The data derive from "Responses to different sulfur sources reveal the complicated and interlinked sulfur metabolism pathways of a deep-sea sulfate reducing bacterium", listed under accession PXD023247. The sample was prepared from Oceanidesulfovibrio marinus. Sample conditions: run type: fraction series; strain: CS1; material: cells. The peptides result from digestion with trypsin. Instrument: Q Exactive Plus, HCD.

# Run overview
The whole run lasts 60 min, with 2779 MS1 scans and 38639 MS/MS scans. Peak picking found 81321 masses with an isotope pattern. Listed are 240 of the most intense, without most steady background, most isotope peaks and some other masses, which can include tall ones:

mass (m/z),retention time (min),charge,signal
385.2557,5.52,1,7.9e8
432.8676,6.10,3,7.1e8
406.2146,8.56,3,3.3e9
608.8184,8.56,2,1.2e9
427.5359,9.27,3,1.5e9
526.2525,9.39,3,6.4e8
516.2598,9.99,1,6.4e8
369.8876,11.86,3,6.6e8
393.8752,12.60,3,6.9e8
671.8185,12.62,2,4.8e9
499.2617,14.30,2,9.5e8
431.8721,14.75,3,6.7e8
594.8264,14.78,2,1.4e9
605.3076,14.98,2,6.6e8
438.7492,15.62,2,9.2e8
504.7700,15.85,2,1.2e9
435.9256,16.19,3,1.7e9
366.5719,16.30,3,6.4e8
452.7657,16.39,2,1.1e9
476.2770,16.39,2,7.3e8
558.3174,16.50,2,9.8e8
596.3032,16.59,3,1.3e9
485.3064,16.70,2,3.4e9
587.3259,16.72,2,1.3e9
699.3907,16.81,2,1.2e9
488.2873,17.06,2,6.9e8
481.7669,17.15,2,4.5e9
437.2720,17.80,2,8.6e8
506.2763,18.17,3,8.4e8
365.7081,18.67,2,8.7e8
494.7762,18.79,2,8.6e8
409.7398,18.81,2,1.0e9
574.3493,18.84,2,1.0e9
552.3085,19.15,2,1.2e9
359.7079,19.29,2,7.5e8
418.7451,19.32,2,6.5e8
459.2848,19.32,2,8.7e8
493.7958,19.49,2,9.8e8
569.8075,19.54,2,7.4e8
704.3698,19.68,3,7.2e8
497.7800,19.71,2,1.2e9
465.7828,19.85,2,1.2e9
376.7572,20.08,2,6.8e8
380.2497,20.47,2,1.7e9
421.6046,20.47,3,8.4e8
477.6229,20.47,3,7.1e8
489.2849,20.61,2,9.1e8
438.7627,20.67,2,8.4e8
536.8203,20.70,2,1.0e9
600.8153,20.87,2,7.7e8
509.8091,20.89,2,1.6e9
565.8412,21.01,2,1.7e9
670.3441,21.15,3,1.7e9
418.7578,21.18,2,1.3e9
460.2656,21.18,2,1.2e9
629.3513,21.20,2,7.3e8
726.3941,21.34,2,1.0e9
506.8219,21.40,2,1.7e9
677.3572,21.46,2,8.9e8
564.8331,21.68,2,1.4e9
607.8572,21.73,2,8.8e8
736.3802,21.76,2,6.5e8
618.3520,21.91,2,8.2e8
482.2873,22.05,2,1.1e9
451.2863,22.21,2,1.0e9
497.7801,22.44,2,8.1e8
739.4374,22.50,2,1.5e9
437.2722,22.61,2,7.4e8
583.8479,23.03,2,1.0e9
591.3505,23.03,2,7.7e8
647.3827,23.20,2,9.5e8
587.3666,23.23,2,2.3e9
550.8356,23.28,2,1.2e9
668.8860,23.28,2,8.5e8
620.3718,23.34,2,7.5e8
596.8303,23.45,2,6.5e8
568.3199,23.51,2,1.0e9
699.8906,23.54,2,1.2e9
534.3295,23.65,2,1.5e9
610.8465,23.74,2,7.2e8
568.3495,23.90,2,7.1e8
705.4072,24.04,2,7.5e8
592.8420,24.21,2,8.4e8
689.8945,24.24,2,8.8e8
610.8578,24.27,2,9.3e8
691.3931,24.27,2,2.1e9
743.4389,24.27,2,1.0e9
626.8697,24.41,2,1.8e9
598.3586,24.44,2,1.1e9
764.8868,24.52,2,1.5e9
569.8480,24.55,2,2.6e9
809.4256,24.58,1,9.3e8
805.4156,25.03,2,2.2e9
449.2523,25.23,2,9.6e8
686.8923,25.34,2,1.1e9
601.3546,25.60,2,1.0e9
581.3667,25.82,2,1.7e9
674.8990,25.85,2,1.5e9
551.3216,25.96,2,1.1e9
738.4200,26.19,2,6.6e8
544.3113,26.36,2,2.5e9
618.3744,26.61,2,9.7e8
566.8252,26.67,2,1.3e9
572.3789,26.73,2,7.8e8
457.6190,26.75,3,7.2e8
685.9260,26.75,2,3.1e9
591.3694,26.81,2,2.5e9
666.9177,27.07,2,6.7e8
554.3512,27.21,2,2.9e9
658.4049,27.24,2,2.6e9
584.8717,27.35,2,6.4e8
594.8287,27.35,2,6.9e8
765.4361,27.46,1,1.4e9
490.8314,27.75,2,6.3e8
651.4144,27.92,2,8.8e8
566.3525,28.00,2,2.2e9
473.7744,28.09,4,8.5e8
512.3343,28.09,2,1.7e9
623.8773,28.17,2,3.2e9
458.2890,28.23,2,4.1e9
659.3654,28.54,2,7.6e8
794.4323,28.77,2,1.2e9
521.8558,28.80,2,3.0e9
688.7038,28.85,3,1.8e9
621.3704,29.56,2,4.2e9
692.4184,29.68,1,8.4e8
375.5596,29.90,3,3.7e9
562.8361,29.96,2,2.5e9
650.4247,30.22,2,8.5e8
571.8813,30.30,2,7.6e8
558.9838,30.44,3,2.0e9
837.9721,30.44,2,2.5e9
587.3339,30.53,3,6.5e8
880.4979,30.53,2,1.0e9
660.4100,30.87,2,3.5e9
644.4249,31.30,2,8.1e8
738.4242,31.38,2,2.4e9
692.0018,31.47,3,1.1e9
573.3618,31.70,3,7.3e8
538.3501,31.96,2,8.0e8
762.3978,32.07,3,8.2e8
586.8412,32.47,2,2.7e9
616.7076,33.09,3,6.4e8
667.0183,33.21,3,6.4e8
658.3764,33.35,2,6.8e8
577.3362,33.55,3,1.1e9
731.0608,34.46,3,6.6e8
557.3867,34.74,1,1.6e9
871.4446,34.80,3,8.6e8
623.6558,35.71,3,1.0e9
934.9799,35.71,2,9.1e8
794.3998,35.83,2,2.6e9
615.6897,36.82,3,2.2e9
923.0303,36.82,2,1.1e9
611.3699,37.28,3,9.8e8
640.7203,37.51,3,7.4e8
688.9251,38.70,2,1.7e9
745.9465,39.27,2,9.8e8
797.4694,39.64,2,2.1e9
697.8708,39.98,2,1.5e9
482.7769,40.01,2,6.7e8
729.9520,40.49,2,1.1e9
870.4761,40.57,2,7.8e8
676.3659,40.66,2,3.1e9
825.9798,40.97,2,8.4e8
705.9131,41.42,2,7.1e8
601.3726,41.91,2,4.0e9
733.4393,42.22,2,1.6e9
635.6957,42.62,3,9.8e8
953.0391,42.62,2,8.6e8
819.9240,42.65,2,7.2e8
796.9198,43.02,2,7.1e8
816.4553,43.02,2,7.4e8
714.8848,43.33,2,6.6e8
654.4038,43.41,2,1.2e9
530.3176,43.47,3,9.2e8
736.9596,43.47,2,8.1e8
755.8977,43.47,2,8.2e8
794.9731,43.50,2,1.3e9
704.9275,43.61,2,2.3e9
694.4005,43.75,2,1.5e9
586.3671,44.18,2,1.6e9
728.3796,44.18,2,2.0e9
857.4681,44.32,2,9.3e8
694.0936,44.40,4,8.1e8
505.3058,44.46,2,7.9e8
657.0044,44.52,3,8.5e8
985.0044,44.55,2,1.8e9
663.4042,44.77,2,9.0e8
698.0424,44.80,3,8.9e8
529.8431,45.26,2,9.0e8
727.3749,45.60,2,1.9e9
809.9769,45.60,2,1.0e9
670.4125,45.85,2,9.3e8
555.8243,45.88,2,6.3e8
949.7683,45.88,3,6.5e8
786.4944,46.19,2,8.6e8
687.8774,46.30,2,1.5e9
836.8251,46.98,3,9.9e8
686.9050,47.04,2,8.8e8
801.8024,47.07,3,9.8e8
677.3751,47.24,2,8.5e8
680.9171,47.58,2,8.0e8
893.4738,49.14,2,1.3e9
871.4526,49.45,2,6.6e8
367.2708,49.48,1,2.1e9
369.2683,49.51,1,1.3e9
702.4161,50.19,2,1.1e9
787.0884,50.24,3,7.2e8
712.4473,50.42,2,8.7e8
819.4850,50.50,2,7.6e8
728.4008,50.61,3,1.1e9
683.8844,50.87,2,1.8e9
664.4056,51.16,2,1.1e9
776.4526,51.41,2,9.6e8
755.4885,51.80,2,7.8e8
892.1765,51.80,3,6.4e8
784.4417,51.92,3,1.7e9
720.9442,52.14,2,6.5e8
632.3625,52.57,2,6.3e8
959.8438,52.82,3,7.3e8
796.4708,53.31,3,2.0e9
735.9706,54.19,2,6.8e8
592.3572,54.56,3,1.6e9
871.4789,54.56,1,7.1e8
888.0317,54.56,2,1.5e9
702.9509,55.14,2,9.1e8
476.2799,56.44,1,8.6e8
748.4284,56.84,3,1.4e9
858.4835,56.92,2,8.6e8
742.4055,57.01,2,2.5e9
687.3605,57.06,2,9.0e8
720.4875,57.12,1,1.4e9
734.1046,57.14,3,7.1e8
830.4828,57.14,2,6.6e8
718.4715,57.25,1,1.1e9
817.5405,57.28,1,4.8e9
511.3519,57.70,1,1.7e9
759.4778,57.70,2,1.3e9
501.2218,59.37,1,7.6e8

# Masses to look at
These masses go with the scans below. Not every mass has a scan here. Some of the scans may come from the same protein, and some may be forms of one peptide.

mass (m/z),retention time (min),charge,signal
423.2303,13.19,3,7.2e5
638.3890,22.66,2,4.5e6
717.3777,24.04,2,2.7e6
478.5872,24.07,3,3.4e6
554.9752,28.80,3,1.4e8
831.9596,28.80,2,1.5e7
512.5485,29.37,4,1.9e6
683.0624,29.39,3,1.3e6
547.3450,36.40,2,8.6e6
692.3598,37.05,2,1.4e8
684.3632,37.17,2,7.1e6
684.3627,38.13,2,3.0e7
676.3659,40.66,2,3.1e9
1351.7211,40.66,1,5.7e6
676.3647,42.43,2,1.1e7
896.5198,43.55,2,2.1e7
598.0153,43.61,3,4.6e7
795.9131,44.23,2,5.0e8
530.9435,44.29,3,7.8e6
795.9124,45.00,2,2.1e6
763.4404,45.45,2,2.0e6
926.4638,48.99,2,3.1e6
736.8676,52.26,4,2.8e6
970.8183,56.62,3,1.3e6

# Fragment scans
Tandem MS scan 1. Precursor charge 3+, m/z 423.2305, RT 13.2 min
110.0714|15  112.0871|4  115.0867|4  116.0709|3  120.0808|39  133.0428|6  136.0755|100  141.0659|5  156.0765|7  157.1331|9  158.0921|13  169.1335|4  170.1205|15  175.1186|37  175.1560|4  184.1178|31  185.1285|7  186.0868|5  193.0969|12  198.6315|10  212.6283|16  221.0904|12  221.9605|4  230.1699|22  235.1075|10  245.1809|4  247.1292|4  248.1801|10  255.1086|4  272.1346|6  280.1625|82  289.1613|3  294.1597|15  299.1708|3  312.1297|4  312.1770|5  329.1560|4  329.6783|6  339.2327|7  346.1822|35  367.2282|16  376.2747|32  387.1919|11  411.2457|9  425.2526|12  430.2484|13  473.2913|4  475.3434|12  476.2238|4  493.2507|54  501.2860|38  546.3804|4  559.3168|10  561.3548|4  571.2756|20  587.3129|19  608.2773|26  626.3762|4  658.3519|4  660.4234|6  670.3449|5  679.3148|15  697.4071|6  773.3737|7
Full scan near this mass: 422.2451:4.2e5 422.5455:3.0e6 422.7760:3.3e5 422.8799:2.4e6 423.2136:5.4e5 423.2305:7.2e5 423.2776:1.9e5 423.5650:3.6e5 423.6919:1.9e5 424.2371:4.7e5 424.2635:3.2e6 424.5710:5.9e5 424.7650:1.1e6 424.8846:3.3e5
Matched peaks: 175.1186 -> y1 | 312.1770 -> y2 | 411.2457 -> y3 | 571.2756 -> y4 | 670.3449 -> y5 | 430.2484 -> b2 | 501.2860 -> b3 | 697.4071 -> b5 | 158.0921 -> y1-NH3 | 473.2913 -> a3 | 110.0714 -> imm. H | 112.0871 -> imm. R-NH3 | 133.0428 -> imm. C(cam) | 230.1699 -> tag ion
Candidate: [TMT6plex]-AEAPVC[Carbamidomethyl]VHR
Est. probability: 99%
Probable co-eluting peptide: [TMT6plex]-HGYADFGNR/3 at m/z 422.55, with 289.1613 -> y2 | 346.1822 -> y3 | 493.2507 -> y4 | 587.3129 -> b3 | 608.2773 -> y5 | 658.3519 -> b4 | 679.3148 -> y6 | 773.3737 -> b5

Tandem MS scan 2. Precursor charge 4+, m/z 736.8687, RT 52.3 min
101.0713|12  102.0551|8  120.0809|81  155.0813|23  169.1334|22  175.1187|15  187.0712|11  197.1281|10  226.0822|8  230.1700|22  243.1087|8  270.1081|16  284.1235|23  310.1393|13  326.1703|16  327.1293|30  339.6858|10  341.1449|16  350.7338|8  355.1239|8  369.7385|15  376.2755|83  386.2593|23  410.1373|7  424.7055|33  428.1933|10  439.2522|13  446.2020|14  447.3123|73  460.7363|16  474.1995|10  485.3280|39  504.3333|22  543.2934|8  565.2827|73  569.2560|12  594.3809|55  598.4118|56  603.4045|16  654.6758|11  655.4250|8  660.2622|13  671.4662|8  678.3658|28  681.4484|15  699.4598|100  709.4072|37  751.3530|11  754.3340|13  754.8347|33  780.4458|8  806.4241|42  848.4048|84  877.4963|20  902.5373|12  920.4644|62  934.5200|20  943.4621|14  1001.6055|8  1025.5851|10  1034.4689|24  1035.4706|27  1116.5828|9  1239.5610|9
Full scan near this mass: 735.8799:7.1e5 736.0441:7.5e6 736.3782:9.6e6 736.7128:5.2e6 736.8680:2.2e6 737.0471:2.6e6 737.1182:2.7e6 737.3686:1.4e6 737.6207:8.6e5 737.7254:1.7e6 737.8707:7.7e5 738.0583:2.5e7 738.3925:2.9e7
Matched peaks: 376.2755 -> y1 | 447.3123 -> y2 | 594.3809 -> y3 | 709.4072 -> y4 | 780.4458 -> y5 | 877.4963 -> y6 | 439.2522 -> y6++ | 934.5200 -> y7 | 565.2827 -> b3 | 678.3658 -> b4 | 806.4241 -> b5 | 920.4644 -> b6 | 1116.5828 -> b8 | 284.1235 -> int. PAD | 326.1703 -> int. PVE | 341.1449 -> int. GPAD | 410.1373 -> int. FDM[Oxidation] | 569.2560 -> int. PVEEN | 101.0713 -> imm. Q | 102.0551 -> imm. E | 120.0809 -> imm. F | 230.1700 -> tag ion
Candidate: [TMT6plex]-GYDLQNPVEENIFDM[Oxidation]GPADFAK[TMT6plex]
Est. probability: 99%

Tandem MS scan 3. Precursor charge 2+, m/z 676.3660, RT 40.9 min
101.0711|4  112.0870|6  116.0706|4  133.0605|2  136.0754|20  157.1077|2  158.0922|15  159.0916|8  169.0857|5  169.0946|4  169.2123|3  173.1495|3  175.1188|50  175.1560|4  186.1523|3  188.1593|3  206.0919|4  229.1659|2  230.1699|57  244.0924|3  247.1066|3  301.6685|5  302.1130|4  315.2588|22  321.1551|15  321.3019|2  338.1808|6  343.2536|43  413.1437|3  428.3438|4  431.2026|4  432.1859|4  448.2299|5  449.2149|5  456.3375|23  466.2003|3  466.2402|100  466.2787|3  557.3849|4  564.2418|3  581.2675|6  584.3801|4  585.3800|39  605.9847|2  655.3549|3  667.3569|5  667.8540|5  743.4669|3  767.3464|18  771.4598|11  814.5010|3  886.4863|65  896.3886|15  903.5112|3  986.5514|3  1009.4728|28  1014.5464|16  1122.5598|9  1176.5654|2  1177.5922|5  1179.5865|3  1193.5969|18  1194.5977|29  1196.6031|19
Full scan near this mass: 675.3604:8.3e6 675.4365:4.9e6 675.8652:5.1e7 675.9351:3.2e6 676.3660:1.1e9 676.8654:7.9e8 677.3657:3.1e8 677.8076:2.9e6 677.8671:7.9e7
Matched peaks: 175.1188 -> y1 | 338.1808 -> y2 | 466.2402 -> y3 | 581.2675 -> y4 | 767.3464 -> y5 | 896.3886 -> y6 | 1009.4728 -> y7 | 343.2536 -> b1 | 456.3375 -> b2 | 585.3800 -> b3 | 771.4598 -> b4 | 886.4863 -> b5 | 1014.5464 -> b6 | 157.1077 -> y1-H2O | 158.0922 -> y1-NH3 | 321.1551 -> y2-NH3 | 448.2299 -> y3-H2O | 449.2149 -> y3-NH3 | 564.2418 -> y4-NH3 | 315.2588 -> a1 | 428.3438 -> a2 | 557.3849 -> a3 | 743.4669 -> a4 | 986.5514 -> a6 | 667.3569 -> parent-H2O++ | 667.8540 -> parent-NH3++ | 244.0924 -> int. DQ | 302.1130 -> int. WD | 101.0711 -> imm. Q | 112.0870 -> imm. R-NH3 | 136.0754 -> imm. Y | 159.0916 -> imm. W | 230.1699 -> tag ion
Candidate: [TMT6plex]-LIEWDQYR
Est. probability: 99%

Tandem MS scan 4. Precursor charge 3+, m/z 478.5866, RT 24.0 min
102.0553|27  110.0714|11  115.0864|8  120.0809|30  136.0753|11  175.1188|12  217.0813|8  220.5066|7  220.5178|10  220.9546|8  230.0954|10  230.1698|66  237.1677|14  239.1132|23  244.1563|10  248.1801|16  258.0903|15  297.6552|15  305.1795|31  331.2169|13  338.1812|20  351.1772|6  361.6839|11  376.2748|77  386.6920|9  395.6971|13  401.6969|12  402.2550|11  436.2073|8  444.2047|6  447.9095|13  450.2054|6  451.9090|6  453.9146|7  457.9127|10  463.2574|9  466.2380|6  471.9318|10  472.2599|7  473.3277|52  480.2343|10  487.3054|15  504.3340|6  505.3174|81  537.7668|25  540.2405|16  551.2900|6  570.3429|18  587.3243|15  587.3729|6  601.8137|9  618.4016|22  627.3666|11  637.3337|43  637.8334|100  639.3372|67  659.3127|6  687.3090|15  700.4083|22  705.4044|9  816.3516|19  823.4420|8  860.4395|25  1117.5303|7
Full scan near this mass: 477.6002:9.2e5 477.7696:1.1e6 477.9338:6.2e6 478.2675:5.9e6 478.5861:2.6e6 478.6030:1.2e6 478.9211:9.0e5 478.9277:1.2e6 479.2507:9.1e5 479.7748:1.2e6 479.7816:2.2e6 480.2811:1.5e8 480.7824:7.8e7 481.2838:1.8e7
Matched peaks: 376.2748 -> y1 | 505.3174 -> y2 | 618.4016 -> y3 | 239.1132 -> b2 | 338.1812 -> b3 | 540.2405 -> b5 | 687.3090 -> b6 | 816.3516 -> b7 | 487.3054 -> y2-H2O | 244.1563 -> y2-H2O++ | 659.3127 -> a6 | 102.0553 -> imm. E | 110.0714 -> imm. H | 120.0809 -> imm. F | 230.1698 -> tag ion
Candidate: THVSDFEIEK[TMT6plex]
Est. probability: 99%

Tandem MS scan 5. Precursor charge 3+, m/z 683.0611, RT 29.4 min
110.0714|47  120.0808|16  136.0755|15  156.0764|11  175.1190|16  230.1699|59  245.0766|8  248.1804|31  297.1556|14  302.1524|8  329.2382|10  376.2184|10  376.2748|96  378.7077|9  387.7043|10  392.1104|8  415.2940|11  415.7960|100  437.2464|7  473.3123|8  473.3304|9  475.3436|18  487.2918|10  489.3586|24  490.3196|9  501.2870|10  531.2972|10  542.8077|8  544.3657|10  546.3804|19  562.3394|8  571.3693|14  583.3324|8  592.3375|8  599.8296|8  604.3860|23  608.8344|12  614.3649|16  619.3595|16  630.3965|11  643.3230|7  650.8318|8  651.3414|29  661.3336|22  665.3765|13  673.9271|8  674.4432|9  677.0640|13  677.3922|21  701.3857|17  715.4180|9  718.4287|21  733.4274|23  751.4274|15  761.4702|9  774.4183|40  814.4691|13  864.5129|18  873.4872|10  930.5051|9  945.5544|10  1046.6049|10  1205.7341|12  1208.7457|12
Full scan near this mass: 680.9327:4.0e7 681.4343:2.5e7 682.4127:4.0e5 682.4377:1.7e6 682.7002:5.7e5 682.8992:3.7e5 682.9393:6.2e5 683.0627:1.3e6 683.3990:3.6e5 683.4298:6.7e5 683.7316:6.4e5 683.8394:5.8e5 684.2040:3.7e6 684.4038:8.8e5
Matched peaks: 376.2748 -> y1 | 490.3196 -> y2 | 619.3595 -> y3 | 718.4287 -> y4 | 945.5544 -> y6 | 1046.6049 -> y7 | 592.3375 -> y8++ | 329.2382 -> b1 | 614.3649 -> b4 | 751.4274 -> b5 | 376.2184 -> b5++ | 864.5129 -> b6 | 501.2870 -> b7++ | 608.8344 -> b9++ | 665.3765 -> b10++ | 583.3324 -> y8-H2O++ | 542.8077 -> b8-H2O++ | 599.8296 -> b9-H2O++ | 677.0640 -> parent-H2O+++ | 110.0714 -> imm. H | 230.1699 -> tag ion | 677.3922 -> parent-H2O+++ isotope
Candidate: [TMT6plex]-VLGDHLHTNLVENK[TMT6plex]
Est. probability: 99%

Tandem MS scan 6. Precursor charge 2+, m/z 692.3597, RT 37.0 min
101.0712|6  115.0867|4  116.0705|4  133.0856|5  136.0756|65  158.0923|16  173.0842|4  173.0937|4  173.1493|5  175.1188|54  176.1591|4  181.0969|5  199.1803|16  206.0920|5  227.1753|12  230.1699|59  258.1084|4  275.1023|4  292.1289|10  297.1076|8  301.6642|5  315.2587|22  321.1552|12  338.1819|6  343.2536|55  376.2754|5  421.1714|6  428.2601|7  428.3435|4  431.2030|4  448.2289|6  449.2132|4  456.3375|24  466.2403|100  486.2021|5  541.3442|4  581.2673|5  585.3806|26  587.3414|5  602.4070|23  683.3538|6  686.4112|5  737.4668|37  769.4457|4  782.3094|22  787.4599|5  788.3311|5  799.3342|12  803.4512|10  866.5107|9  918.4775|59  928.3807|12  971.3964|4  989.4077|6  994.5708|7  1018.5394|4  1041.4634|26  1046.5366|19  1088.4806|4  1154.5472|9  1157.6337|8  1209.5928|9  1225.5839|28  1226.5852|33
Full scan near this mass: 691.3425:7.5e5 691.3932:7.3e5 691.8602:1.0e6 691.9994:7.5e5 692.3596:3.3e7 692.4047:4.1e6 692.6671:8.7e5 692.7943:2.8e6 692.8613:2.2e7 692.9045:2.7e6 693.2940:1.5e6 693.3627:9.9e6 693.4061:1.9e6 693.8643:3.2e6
Against scan 3, this peptide measures about 31.99 Da heavier. The peaks in common include scan 3's b1, b2, b3, y1, y2, y3 and y4. Moved by the same mass: scan 3's b4 to 803.4512, b5 to 918.4775, b6 to 1046.5366, y5 to 799.3342, y6 to 928.3807.
Matched peaks: 175.1188 -> y1 | 338.1819 -> y2 | 466.2403 -> y3 | 581.2673 -> y4 | 799.3342 -> y5 | 928.3807 -> y6 | 1041.4634 -> y7 | 343.2536 -> b1 | 456.3375 -> b2 | 585.3806 -> b3 | 803.4512 -> b4 | 918.4775 -> b5 | 1046.5366 -> b6 | 1209.5928 -> b7 | 158.0923 -> y1-NH3 | 321.1552 -> y2-NH3 | 448.2289 -> y3-H2O | 449.2132 -> y3-NH3 | 782.3094 -> y5-NH3 | 315.2587 -> a1 | 428.3435 -> a2 | 1018.5394 -> a6 | 683.3538 -> parent-H2O++ | 292.1289 -> int. QY | 101.0712 -> imm. Q | 136.0756 -> imm. Y | 230.1699 -> tag ion
Candidate: [TMT6plex]-LIEW[Dioxidation]DQYR
Est. probability: 90%

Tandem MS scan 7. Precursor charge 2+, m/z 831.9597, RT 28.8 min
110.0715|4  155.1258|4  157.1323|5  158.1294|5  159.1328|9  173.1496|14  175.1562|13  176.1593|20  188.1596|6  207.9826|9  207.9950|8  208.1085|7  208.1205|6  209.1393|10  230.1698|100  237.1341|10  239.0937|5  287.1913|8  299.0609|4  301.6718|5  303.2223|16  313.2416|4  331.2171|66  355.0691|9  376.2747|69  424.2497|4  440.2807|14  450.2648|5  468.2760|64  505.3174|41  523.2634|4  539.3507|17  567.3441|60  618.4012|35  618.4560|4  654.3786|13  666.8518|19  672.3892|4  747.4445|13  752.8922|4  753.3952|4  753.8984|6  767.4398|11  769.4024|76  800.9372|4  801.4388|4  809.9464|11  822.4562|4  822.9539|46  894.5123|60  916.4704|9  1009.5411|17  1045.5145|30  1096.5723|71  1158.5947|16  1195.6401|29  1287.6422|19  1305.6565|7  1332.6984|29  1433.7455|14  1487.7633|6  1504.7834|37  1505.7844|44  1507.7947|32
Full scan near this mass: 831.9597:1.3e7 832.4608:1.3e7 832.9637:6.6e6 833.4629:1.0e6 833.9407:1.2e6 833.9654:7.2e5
Compared with scan 4, this peptide measures about 229.17 Da heavier. The peaks in common include that scan's y1, y2 and y3. Shifted by that mass: scan 4's b2 to 468.2760, b3 to 567.3441, b5 to 769.4024, b6 to 916.4704, b7 to 1045.5145.
Matched peaks: 376.2747 -> y1 | 505.3174 -> y2 | 618.4012 -> y3 | 747.4445 -> y4 | 894.5123 -> y5 | 1009.5411 -> y6 | 1096.5723 -> y7 | 1195.6401 -> y8 | 1332.6984 -> y9 | 666.8518 -> y9++ | 331.2171 -> b1 | 468.2760 -> b2 | 567.3441 -> b3 | 654.3786 -> b4 | 769.4024 -> b5 | 916.4704 -> b6 | 1045.5145 -> b7 | 523.2634 -> b7++ | 1158.5947 -> b8 | 1287.6422 -> b9 | 450.2648 -> b2-H2O | 303.2223 -> a1 | 440.2807 -> a2 | 539.3507 -> a3 | 822.9539 -> parent-H2O++ | 209.1393 -> int. HV-CO | 237.1341 -> int. HV | 110.0715 -> imm. H | 230.1698 -> tag ion
Candidate: [TMT6plex]-THVSDFEIEK[TMT6plex]
Est. probability: 99%

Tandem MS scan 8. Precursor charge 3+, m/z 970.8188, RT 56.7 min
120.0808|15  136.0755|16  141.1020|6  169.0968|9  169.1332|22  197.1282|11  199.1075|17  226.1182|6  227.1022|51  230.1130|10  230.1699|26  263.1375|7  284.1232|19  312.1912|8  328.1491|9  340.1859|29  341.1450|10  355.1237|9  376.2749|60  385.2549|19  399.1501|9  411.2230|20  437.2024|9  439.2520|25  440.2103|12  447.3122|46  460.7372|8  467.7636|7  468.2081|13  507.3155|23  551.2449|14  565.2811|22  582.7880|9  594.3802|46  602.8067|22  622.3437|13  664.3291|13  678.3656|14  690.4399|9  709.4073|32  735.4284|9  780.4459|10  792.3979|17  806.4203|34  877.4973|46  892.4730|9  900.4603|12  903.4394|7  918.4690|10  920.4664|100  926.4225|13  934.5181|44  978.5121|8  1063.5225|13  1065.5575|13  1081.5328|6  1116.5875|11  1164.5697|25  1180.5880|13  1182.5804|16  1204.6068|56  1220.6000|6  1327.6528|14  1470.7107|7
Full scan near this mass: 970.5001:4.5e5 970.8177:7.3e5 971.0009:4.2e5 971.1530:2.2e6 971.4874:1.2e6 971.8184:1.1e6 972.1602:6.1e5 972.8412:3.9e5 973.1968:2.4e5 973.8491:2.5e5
Matched peaks: 376.2749 -> y1 | 447.3122 -> y2 | 594.3802 -> y3 | 709.4073 -> y4 | 780.4459 -> y5 | 877.4973 -> y6 | 439.2520 -> y6++ | 934.5181 -> y7 | 467.7636 -> y7++ | 1065.5575 -> y8 | 1180.5880 -> y9 | 1327.6528 -> y10 | 664.3291 -> y10++ | 565.2811 -> b3 | 678.3656 -> b4 | 806.4203 -> b5 | 920.4664 -> b6 | 1116.5875 -> b8 | 1470.7107 -> b11 | 1164.5697 -> y19-H2O++ | 903.4394 -> b6-NH3 | 892.4730 -> a6 | 141.1020 -> int. PA-CO | 169.0968 -> int. PA | 169.1332 -> int. PV-CO | 197.1282 -> int. PV | 226.1182 -> int. GPA | 284.1232 -> int. PAD | 341.1450 -> int. GPAD | 355.1237 -> int. EE[Dehydrated]N | 437.2024 -> int. PVEE[Dehydrated] | 440.2103 -> int. NPVE | 468.2081 -> int. EE[Dehydrated]NI | 551.2449 -> int. PVEE[Dehydrated]N | 120.0808 -> imm. F | 136.0755 -> imm. Y | 230.1699 -> tag ion
Candidate: [TMT6plex]-GYDLQNPVEE[Dehydrated]NIFDMGPADFAK[TMT6plex]
Est. probability: 45%
Next best: [TMT6plex]-GYDLQNPVE[Dehydrated]ENIFDMGPADFAK[TMT6plex], 45%

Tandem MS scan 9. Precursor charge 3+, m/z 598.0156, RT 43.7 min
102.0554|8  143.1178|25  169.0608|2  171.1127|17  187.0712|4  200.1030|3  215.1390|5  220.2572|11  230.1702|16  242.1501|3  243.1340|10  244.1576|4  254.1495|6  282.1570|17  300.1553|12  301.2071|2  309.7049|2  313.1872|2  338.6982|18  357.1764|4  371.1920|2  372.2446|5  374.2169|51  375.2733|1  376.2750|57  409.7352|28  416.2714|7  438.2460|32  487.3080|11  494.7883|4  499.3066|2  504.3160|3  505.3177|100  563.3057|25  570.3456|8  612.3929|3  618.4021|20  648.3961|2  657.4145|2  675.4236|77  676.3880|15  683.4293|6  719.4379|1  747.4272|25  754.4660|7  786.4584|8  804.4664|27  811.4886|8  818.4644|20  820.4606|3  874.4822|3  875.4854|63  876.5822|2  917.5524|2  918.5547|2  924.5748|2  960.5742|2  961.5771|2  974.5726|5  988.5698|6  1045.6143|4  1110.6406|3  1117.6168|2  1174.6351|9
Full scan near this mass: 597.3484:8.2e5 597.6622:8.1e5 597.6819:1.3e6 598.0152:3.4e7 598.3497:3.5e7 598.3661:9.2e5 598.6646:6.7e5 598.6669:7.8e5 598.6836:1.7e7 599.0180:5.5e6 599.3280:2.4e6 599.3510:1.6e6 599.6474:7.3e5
Matched peaks: 376.2750 -> y1 | 505.3177 -> y2 | 618.4021 -> y3 | 309.7049 -> y3++ | 675.4236 -> y4 | 804.4664 -> y5 | 917.5524 -> y6 | 974.5726 -> y7 | 1045.6143 -> y8 | 416.2714 -> b2 | 563.3057 -> b3 | 676.3880 -> b4 | 747.4272 -> b5 | 818.4644 -> b6 | 875.4854 -> b7 | 988.5698 -> b8 | 1117.6168 -> b9 | 1174.6351 -> b10 | 487.3080 -> y2-H2O | 244.1576 -> y2-H2O++ | 657.4145 -> y4-H2O | 786.4584 -> y5-H2O | 499.3066 -> b3-CH4SO | 612.3929 -> b4-CH4SO | 683.4293 -> b5-CH4SO | 754.4660 -> b6-CH4SO | 811.4886 -> b7-CH4SO | 924.5748 -> b8-CH4SO | 1110.6406 -> b10-CH4SO | 648.3961 -> a4 | 960.5742 -> a8 | 143.1178 -> int. GL-CO | 169.0608 -> int. EG-H2O | 171.1127 -> int. GL | 187.0712 -> int. EG | 200.1030 -> int. AAG | 215.1390 -> int. LE-CO | 242.1501 -> int. AGL | 243.1340 -> int. LE | 300.1553 -> int. GLE | 313.1872 -> int. LAAG | 357.1764 -> int. GLEG | 371.1920 -> int. AGLE | 102.0554 -> imm. E | 230.1702 -> tag ion | 918.5547 -> y6 isotope | 961.5771 -> a8 isotope
Candidate: [TMT6plex]-SVM[Oxidation]LAAGLEGIEK[TMT6plex]
Est. probability: 99%

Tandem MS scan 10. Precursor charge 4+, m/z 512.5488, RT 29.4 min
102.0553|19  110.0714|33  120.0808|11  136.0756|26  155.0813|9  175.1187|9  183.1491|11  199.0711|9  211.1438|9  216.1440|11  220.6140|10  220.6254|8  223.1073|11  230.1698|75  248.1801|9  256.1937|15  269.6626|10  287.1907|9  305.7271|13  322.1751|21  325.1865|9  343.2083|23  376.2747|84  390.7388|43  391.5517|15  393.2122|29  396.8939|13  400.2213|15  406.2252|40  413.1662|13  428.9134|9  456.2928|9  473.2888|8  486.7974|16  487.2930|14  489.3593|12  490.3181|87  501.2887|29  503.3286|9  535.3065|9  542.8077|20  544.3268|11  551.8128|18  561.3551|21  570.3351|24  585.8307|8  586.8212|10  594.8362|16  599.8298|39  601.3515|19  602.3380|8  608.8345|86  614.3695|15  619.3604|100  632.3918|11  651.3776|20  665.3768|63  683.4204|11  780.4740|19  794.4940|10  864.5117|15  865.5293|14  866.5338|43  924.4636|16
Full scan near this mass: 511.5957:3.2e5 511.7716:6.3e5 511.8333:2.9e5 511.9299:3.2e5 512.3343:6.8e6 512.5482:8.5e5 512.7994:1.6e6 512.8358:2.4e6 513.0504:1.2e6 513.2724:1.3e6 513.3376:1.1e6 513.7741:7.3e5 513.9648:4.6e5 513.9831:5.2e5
Same neutral mass as scan 5, at another charge and at about the same time. Shared peaks include scan 5's b4, b6, b7++, b9++, b10++, y1, y2 and y3.
Matched peaks: 376.2747 -> y1 | 490.3181 -> y2 | 619.3604 -> y3 | 614.3695 -> b4 | 864.5117 -> b6 | 501.2887 -> b7++ | 551.8128 -> b8++ | 608.8345 -> b9++ | 406.2252 -> b9+++ | 665.3768 -> b10++ | 601.3515 -> y3-H2O | 602.3380 -> y3-NH3 | 542.8077 -> b8-H2O++ | 599.8298 -> b9-H2O++ | 102.0553 -> imm. E | 110.0714 -> imm. H | 230.1698 -> tag ion
Candidate: [TMT6plex]-VLGDHLHTNLVENK[TMT6plex]
Est. probability: 99%

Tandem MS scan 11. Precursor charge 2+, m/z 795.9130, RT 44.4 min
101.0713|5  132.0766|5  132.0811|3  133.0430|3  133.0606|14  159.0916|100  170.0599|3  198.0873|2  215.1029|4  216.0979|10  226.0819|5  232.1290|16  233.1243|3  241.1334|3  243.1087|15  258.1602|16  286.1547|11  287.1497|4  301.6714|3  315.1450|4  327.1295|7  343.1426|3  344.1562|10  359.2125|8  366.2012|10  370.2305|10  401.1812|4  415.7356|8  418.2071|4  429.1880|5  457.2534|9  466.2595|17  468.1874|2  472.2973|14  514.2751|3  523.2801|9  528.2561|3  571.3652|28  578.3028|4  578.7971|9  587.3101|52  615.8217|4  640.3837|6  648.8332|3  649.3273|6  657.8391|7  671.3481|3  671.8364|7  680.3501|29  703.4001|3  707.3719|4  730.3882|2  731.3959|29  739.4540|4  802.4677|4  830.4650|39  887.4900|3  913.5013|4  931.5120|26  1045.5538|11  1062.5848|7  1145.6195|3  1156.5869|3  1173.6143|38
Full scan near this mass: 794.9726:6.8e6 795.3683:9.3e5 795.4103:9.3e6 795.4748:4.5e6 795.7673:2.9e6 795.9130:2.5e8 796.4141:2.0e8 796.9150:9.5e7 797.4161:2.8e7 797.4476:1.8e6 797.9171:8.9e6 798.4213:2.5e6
Matched peaks: 133.0606 -> y1 | 232.1290 -> y2 | 418.2071 -> y3 | 359.2125 -> b1 | 472.2973 -> b2 | 571.3652 -> b3 | 731.3959 -> b4 | 830.4650 -> b5 | 931.5120 -> b6 | 1045.5538 -> b7 | 1173.6143 -> b8 | 215.1029 -> y2-NH3 | 401.1812 -> y3-NH3 | 528.2561 -> y4-H2O | 913.5013 -> b6-H2O | 1156.5869 -> b8-NH3 | 703.4001 -> a4 | 802.4677 -> a5 | 1145.6195 -> a8 | 198.0873 -> int. TN-H2O | 216.0979 -> int. TN | 243.1087 -> int. NQ | 258.1602 -> int. WV-CO | 286.1547 -> int. WV | 287.1497 -> int. QW-CO | 315.1450 -> int. QW | 344.1562 -> int. TNQ | 429.1880 -> int. NQW | 101.0713 -> imm. Q | 133.0430 -> imm. C(cam) | 159.0916 -> imm. W
Candidate: [TMT6plex]-EIVC[Carbamidomethyl]VTNQWVN
Est. probability: 99%

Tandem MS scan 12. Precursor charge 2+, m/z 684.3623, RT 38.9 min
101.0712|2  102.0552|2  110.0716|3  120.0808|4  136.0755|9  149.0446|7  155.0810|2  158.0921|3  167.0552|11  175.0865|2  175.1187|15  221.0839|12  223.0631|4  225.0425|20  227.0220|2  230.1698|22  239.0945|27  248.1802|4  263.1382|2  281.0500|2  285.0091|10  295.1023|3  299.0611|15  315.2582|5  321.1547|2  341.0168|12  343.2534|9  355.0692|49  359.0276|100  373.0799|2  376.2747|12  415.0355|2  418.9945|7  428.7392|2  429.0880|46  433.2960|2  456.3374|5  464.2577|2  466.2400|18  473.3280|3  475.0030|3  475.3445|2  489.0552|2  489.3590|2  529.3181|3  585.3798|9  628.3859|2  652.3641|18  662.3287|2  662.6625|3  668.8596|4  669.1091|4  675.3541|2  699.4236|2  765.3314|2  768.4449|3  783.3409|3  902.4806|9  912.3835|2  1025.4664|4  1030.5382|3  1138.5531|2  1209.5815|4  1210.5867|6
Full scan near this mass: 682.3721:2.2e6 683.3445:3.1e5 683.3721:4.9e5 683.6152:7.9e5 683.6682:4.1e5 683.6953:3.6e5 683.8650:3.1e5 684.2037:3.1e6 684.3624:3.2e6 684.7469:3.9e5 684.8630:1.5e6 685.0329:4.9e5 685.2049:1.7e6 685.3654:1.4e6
Compared with scan 3, the neutral mass is about 15.99 Da heavier. Recurring here: that scan's b1, b2, b3, y1 and y3. Shifted by that mass: that scan's b5 to 902.4806, b6 to 1030.5382, y5 to 783.3409, y6 to 912.3835, y7 to 1025.4664.
Matched peaks: 175.1187 -> y1 | 466.2400 -> y3 | 783.3409 -> y5 | 912.3835 -> y6 | 1025.4664 -> y7 | 343.2534 -> b1 | 456.3374 -> b2 | 585.3798 -> b3 | 902.4806 -> b5 | 1030.5382 -> b6 | 158.0921 -> y1-NH3 | 321.1547 -> y2-NH3 | 765.3314 -> y5-H2O | 315.2582 -> a1 | 675.3541 -> parent-H2O++ | 101.0712 -> imm. Q | 102.0552 -> imm. E | 136.0755 -> imm. Y | 230.1698 -> tag ion
Candidate: [TMT6plex]-LIEW[Oxidation]DQYR
Est. probability: 75%

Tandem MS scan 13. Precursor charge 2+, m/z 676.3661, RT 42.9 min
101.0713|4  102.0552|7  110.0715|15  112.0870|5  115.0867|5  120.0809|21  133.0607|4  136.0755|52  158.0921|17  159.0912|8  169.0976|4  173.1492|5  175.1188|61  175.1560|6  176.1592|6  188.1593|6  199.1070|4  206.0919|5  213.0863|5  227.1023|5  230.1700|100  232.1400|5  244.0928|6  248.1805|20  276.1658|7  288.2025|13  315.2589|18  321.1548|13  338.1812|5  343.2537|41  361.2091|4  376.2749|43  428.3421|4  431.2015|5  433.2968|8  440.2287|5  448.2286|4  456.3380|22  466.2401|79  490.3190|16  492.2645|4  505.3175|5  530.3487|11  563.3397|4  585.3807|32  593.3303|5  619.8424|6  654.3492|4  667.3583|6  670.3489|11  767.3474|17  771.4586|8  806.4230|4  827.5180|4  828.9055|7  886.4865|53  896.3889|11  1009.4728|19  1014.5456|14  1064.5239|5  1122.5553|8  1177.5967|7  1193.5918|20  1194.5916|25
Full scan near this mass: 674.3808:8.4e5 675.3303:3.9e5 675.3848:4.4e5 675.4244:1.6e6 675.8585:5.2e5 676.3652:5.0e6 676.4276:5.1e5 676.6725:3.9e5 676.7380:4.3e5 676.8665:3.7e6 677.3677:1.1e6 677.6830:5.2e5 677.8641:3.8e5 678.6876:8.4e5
The same precursor as scan 3, but 2 min later. The peaks in common include that scan's b5, b6, y1, y2, y3, y5, y6 and y7.
Matched peaks: 175.1188 -> y1 | 338.1812 -> y2 | 466.2401 -> y3 | 767.3474 -> y5 | 896.3889 -> y6 | 1009.4728 -> y7 | 343.2537 -> b1 | 456.3380 -> b2 | 585.3807 -> b3 | 771.4586 -> b4 | 886.4865 -> b5 | 1014.5456 -> b6 | 158.0921 -> y1-NH3 | 321.1548 -> y2-NH3 | 448.2286 -> y3-H2O | 315.2589 -> a1 | 428.3421 -> a2 | 667.3583 -> parent-H2O++ | 244.0928 -> int. DQ | 101.0713 -> imm. Q | 102.0552 -> imm. E | 112.0870 -> imm. R-NH3 | 136.0755 -> imm. Y | 159.0912 -> imm. W | 230.1700 -> tag ion
Candidate: [TMT6plex]-LIEWDQYR
Est. probability: 99%

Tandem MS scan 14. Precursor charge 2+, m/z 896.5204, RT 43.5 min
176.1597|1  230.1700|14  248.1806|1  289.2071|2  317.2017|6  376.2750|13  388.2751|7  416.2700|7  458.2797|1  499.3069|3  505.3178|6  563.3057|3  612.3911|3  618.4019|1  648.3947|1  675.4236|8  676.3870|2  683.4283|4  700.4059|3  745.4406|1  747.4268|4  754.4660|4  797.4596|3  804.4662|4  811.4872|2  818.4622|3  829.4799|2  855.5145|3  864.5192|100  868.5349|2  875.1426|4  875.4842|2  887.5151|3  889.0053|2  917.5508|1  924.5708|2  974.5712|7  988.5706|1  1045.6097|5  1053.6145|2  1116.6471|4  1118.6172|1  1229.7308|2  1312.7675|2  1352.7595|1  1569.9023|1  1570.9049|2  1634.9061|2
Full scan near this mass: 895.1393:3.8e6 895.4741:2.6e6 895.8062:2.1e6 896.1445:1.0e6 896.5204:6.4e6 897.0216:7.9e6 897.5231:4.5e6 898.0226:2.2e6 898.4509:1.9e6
Same neutral mass as scan 9, at another charge and at about the same time. Shared peaks include scan 9's y1, y2, y3, y4, y5, y6, y7 and y8.
Matched peaks: 376.2750 -> y1 | 505.3178 -> y2 | 618.4019 -> y3 | 675.4236 -> y4 | 804.4662 -> y5 | 917.5508 -> y6 | 974.5712 -> y7 | 1045.6097 -> y8 | 1116.6471 -> y9 | 1229.7308 -> y10 | 317.2017 -> b1 | 416.2700 -> b2 | 563.3057 -> b3 | 676.3870 -> b4 | 747.4268 -> b5 | 818.4622 -> b6 | 875.4842 -> b7 | 988.5706 -> b8 | 1312.7675 -> y11-CH4SO | 499.3069 -> b3-CH4SO | 612.3911 -> b4-CH4SO | 683.4283 -> b5-CH4SO | 754.4660 -> b6-CH4SO | 811.4872 -> b7-CH4SO | 924.5708 -> b8-CH4SO | 1053.6145 -> b9-CH4SO | 1352.7595 -> b12-CH4SO | 289.2071 -> a1 | 388.2751 -> a2 | 648.3947 -> a4 | 864.5192 -> parent-CH4SO++ | 887.5151 -> parent-H2O++ | 230.1700 -> tag ion
Candidate: [TMT6plex]-SVM[Oxidation]LAAGLEGIEK[TMT6plex]
Est. probability: 99%

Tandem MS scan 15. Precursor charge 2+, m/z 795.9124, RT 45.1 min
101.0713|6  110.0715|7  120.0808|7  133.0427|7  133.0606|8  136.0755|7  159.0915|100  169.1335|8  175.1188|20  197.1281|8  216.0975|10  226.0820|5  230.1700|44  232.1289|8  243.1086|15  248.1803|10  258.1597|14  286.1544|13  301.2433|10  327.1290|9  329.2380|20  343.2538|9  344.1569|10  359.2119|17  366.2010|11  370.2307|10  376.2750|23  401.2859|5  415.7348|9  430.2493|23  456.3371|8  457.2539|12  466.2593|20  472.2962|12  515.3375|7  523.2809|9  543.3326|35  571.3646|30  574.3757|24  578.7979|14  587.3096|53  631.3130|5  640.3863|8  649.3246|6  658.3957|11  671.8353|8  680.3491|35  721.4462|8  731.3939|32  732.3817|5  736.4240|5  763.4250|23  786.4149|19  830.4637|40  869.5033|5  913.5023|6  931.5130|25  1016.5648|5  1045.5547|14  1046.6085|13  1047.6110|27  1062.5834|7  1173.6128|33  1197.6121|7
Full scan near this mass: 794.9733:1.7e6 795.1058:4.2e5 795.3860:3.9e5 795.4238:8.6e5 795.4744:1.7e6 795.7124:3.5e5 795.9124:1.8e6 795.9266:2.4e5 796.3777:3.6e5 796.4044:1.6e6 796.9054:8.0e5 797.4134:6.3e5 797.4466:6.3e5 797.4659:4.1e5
Same precursor as scan 11. The peaks in common include that scan's b3, b4, b5, b6, b7, b8, y1 and y2.
Matched peaks: 133.0606 -> y1 | 232.1289 -> y2 | 359.2119 -> b1 | 472.2962 -> b2 | 571.3646 -> b3 | 731.3939 -> b4 | 830.4637 -> b5 | 931.5130 -> b6 | 1045.5547 -> b7 | 1173.6128 -> b8 | 913.5023 -> b6-H2O | 344.1569 -> int. TNQ | 101.0713 -> imm. Q | 133.0427 -> imm. C(cam) | 159.0915 -> imm. W | 230.1700 -> tag ion
Candidate: [TMT6plex]-EIVC[Carbamidomethyl]VTNQWVN
Est. probability: 99%

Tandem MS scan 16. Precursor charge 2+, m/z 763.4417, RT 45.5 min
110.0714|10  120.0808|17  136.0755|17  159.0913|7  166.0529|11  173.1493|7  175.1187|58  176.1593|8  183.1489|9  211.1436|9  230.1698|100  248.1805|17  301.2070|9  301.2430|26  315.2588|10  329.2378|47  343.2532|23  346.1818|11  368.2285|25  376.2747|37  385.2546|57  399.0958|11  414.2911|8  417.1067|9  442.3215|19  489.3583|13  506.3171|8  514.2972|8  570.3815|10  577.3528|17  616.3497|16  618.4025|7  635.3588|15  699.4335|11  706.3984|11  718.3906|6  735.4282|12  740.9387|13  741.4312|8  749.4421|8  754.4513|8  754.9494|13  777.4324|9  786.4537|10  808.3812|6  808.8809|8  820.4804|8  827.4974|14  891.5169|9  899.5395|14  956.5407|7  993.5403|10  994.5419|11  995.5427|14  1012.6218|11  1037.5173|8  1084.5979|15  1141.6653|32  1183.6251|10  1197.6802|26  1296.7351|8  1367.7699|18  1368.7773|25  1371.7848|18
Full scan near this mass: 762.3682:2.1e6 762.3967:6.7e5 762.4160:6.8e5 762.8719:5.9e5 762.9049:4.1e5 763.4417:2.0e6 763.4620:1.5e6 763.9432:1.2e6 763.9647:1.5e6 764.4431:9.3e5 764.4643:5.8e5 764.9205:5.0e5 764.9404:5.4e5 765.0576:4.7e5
Matched peaks: 376.2747 -> y1 | 489.3583 -> y2 | 618.4025 -> y3 | 749.4421 -> y4 | 820.4804 -> y5 | 891.5169 -> y6 | 1183.6251 -> y8 | 343.2532 -> b1 | 506.3171 -> b2 | 635.3588 -> b3 | 706.3984 -> b4 | 777.4324 -> b5 | 1037.5173 -> b7 | 315.2588 -> a1 | 136.0755 -> imm. Y | 230.1698 -> tag ion
Candidate: [TMT6plex]-LYEAAMELK[TMT6plex]
Est. probability: 99%

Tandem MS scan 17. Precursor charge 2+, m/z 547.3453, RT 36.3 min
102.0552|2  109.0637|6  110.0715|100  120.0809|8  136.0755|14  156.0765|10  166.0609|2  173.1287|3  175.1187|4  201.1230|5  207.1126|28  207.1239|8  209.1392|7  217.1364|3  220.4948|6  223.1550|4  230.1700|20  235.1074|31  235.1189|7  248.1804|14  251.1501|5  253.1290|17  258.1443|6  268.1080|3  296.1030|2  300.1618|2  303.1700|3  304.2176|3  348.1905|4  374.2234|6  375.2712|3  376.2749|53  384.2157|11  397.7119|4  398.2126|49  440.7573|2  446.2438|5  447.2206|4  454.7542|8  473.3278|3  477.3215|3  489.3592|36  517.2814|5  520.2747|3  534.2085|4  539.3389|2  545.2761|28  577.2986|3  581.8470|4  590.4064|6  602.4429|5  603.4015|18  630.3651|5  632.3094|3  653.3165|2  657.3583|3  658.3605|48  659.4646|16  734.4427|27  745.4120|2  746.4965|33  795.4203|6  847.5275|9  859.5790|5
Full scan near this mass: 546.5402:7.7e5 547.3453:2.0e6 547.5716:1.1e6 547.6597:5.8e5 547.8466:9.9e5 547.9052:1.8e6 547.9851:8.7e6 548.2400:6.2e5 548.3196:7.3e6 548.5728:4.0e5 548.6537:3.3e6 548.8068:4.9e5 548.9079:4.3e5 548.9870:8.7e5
Matched peaks: 376.2749 -> y1 | 489.3592 -> y2 | 602.4429 -> y3 | 659.4646 -> y4 | 746.4965 -> y5 | 859.5790 -> y6 | 235.1074 -> b2 | 348.1905 -> b3 | 207.1126 -> a2 | 258.1443 -> int. ISG | 136.0755 -> imm. Y | 230.1700 -> tag ion
Candidate: AYISGLLK[TMT6plex]
Est. probability: 99%

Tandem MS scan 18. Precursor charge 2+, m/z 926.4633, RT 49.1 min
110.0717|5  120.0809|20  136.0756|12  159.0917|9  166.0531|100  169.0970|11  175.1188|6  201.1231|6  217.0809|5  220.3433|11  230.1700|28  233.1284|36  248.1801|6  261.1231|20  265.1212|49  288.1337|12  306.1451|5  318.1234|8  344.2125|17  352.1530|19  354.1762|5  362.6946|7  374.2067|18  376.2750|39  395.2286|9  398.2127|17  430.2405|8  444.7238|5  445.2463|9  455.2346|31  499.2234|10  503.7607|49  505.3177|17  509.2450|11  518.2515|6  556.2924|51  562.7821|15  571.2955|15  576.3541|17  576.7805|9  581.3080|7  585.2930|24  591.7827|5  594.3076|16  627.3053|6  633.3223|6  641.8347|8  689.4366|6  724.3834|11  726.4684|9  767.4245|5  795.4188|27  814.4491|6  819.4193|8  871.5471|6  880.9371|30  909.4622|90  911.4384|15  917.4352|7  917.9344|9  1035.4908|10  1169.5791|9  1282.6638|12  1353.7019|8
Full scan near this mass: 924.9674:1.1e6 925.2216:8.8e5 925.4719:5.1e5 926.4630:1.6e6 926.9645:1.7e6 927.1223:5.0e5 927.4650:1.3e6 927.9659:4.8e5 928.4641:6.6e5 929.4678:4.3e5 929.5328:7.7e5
Matched peaks: 166.0531 -> y1 | 265.1212 -> y2 | 352.1530 -> y3 | 499.2234 -> y4 | 344.2125 -> b1 | 556.2924 -> b3 | 724.3834 -> b5 | 795.4188 -> b6 | 909.4622 -> b7 | 1169.5791 -> b9 | 1282.6638 -> b10 | 1353.7019 -> b11 | 201.1231 -> y2-CH4SO | 767.4245 -> a6 | 169.0970 -> int. PA | 233.1284 -> int. PY-CO | 261.1231 -> int. PY | 288.1337 -> int. AFS-H2O | 306.1451 -> int. AFS | 354.1762 -> int. PAAN | 374.2067 -> int. PYL | 445.2463 -> int. PYLA | 120.0809 -> imm. F | 136.0756 -> imm. Y | 230.1700 -> tag ion
Candidate: [TMT6plex]-NPDPAANPYLAFSVM[Oxidation]
Est. probability: 99%

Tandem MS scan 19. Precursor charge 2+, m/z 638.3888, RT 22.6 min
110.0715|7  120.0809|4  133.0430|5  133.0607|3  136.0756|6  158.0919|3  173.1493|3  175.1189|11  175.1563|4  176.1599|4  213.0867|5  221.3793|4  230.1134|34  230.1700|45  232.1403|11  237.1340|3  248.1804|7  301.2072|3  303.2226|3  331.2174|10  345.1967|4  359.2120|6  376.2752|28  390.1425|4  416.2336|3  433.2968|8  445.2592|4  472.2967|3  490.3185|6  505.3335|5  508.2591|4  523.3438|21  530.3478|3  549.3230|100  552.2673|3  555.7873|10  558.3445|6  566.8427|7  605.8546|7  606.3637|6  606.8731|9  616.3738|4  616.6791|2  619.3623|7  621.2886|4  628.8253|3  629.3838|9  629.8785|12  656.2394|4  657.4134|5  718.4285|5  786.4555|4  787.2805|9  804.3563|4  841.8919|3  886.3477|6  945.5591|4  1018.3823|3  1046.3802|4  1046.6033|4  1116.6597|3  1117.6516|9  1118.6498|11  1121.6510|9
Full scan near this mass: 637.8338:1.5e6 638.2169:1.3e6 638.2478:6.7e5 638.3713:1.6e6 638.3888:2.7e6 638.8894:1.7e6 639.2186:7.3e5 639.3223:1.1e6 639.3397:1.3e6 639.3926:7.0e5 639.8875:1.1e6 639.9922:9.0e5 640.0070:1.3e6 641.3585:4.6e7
Compared with scan 5, the neutral mass is about 771.40 Da lighter. Recurring here: that scan's y1, y2, y3, y4 and y6.
Matched peaks: 376.2752 -> y1 | 490.3185 -> y2 | 619.3623 -> y3 | 718.4285 -> y4 | 945.5591 -> y6 | 331.2174 -> b1 | 445.2592 -> b2 | 558.3445 -> b3 | 657.4134 -> b4 | 786.4555 -> b5 | 303.2226 -> a1 | 530.3478 -> a3 | 629.3838 -> parent-H2O++ | 629.8785 -> parent-NH3++ | 230.1700 -> tag ion
Candidate: [TMT6plex]-TNLVENK[TMT6plex]
Est. probability: 99%

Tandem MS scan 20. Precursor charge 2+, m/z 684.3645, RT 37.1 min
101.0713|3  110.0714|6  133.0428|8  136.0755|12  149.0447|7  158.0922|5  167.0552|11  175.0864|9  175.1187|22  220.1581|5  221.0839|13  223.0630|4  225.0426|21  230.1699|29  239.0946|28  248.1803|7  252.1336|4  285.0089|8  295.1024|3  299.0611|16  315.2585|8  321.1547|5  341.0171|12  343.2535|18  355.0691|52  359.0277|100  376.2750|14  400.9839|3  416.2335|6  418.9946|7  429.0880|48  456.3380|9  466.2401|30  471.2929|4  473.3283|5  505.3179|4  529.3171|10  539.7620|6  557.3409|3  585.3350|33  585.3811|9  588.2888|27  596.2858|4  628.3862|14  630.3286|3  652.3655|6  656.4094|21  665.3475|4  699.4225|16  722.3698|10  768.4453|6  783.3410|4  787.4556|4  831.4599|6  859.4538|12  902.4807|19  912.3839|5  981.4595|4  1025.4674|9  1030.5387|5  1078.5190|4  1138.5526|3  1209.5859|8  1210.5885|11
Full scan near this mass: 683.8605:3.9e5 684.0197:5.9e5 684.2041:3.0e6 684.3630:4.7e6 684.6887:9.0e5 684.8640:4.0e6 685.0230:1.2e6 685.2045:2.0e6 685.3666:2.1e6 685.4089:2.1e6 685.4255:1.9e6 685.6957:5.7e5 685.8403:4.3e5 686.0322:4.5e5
Compared with scan 13, the neutral mass is about 16.00 Da heavier. Recurring here: scan 13's b1, b2, b3, y1 and y3. Moved by the same mass: scan 13's b4 to 787.4556, b5 to 902.4807, b6 to 1030.5387, y5 to 783.3410, y6 to 912.3839.
Matched peaks: 175.1187 -> y1 | 466.2401 -> y3 | 783.3410 -> y5 | 912.3839 -> y6 | 1025.4674 -> y7 | 343.2535 -> b1 | 456.3380 -> b2 | 585.3811 -> b3 | 787.4556 -> b4 | 902.4807 -> b5 | 1030.5387 -> b6 | 158.0922 -> y1-NH3 | 321.1547 -> y2-NH3 | 315.2585 -> a1 | 101.0713 -> imm. Q | 136.0755 -> imm. Y | 230.1699 -> tag ion
Candidate: [TMT6plex]-LIEW[Oxidation]DQYR
Est. probability: 90%

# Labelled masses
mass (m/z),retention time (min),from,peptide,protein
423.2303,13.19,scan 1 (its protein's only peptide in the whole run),[TMT6plex]-AEAPVC[Carbamidomethyl]VHR,Nitrilase (A0ABX6NGA2) (rests on one peptide)
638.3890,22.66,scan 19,[TMT6plex]-TNLVENK[TMT6plex],Glutamine synthetase (A0A6P1ZJN8)
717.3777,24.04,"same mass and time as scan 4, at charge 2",THVSDFEIEK[TMT6plex],Glutamine synthetase (A0A6P1ZJN8)
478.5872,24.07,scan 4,THVSDFEIEK[TMT6plex],Glutamine synthetase (A0A6P1ZJN8)
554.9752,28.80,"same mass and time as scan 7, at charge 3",[TMT6plex]-THVSDFEIEK[TMT6plex],Glutamine synthetase (A0A6P1ZJN8)
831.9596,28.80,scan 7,[TMT6plex]-THVSDFEIEK[TMT6plex],Glutamine synthetase (A0A6P1ZJN8)
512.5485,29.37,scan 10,[TMT6plex]-VLGDHLHTNLVENK[TMT6plex],Glutamine synthetase (A0A6P1ZJN8)
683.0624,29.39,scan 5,[TMT6plex]-VLGDHLHTNLVENK[TMT6plex],Glutamine synthetase (A0A6P1ZJN8)
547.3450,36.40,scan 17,AYISGLLK[TMT6plex],Glutamine synthetase (A0A6P1ZJN8)
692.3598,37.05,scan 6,[TMT6plex]-LIEW[Dioxidation]DQYR,Glutamine synthetase (A0A6P1ZJN8)
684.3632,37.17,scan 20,[TMT6plex]-LIEW[Oxidation]DQYR,Glutamine synthetase (A0A6P1ZJN8)
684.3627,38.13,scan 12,[TMT6plex]-LIEW[Oxidation]DQYR (uncertain),"Glutamine synthetase (A0A6P1ZJN8), if the peptide is right"
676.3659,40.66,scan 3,[TMT6plex]-LIEWDQYR,Glutamine synthetase (A0A6P1ZJN8)
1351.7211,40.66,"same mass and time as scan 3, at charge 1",[TMT6plex]-LIEWDQYR,Glutamine synthetase (A0A6P1ZJN8)
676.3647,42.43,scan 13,[TMT6plex]-LIEWDQYR,Glutamine synthetase (A0A6P1ZJN8)
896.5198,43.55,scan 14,[TMT6plex]-SVM[Oxidation]LAAGLEGIEK[TMT6plex],Glutamine synthetase (A0A6P1ZJN8)
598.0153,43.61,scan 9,[TMT6plex]-SVM[Oxidation]LAAGLEGIEK[TMT6plex],Glutamine synthetase (A0A6P1ZJN8)
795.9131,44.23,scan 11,[TMT6plex]-EIVC[Carbamidomethyl]VTNQWVN,Glutamine synthetase (A0A6P1ZJN8)
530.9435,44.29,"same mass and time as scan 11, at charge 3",[TMT6plex]-EIVC[Carbamidomethyl]VTNQWVN,Glutamine synthetase (A0A6P1ZJN8)
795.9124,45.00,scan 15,[TMT6plex]-EIVC[Carbamidomethyl]VTNQWVN,Glutamine synthetase (A0A6P1ZJN8)
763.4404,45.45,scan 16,[TMT6plex]-LYEAAMELK[TMT6plex],Glutamine synthetase (A0A6P1ZJN8)
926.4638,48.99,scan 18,[TMT6plex]-NPDPAANPYLAFSVM[Oxidation],Glutamine synthetase (A0A6P1ZJN8)
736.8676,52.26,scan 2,[TMT6plex]-GYDLQNPVEENIFDM[Oxidation]GPADFAK[TMT6plex],Glutamine synthetase (A0A6P1ZJN8)
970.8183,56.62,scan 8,[TMT6plex]-GYDLQNPVEE[Dehydrated]NIFDMGPADFAK[TMT6plex] (site uncertain),Glutamine synthetase (A0A6P1ZJN8)

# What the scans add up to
- Scans 2, 3, 4, 5, 6, 7, 8, 9, 10, 11, 13, 14, 15, 16, 17, 18, 19 and 20: 10 peptides of Glutamine synthetase (DQK91_03950, A0A6P1ZJN8). These scans cover residues 274-281, 285-295, 340-386, 396-404 and 412-443 of its 448 residues. Scan 12 may belong here too.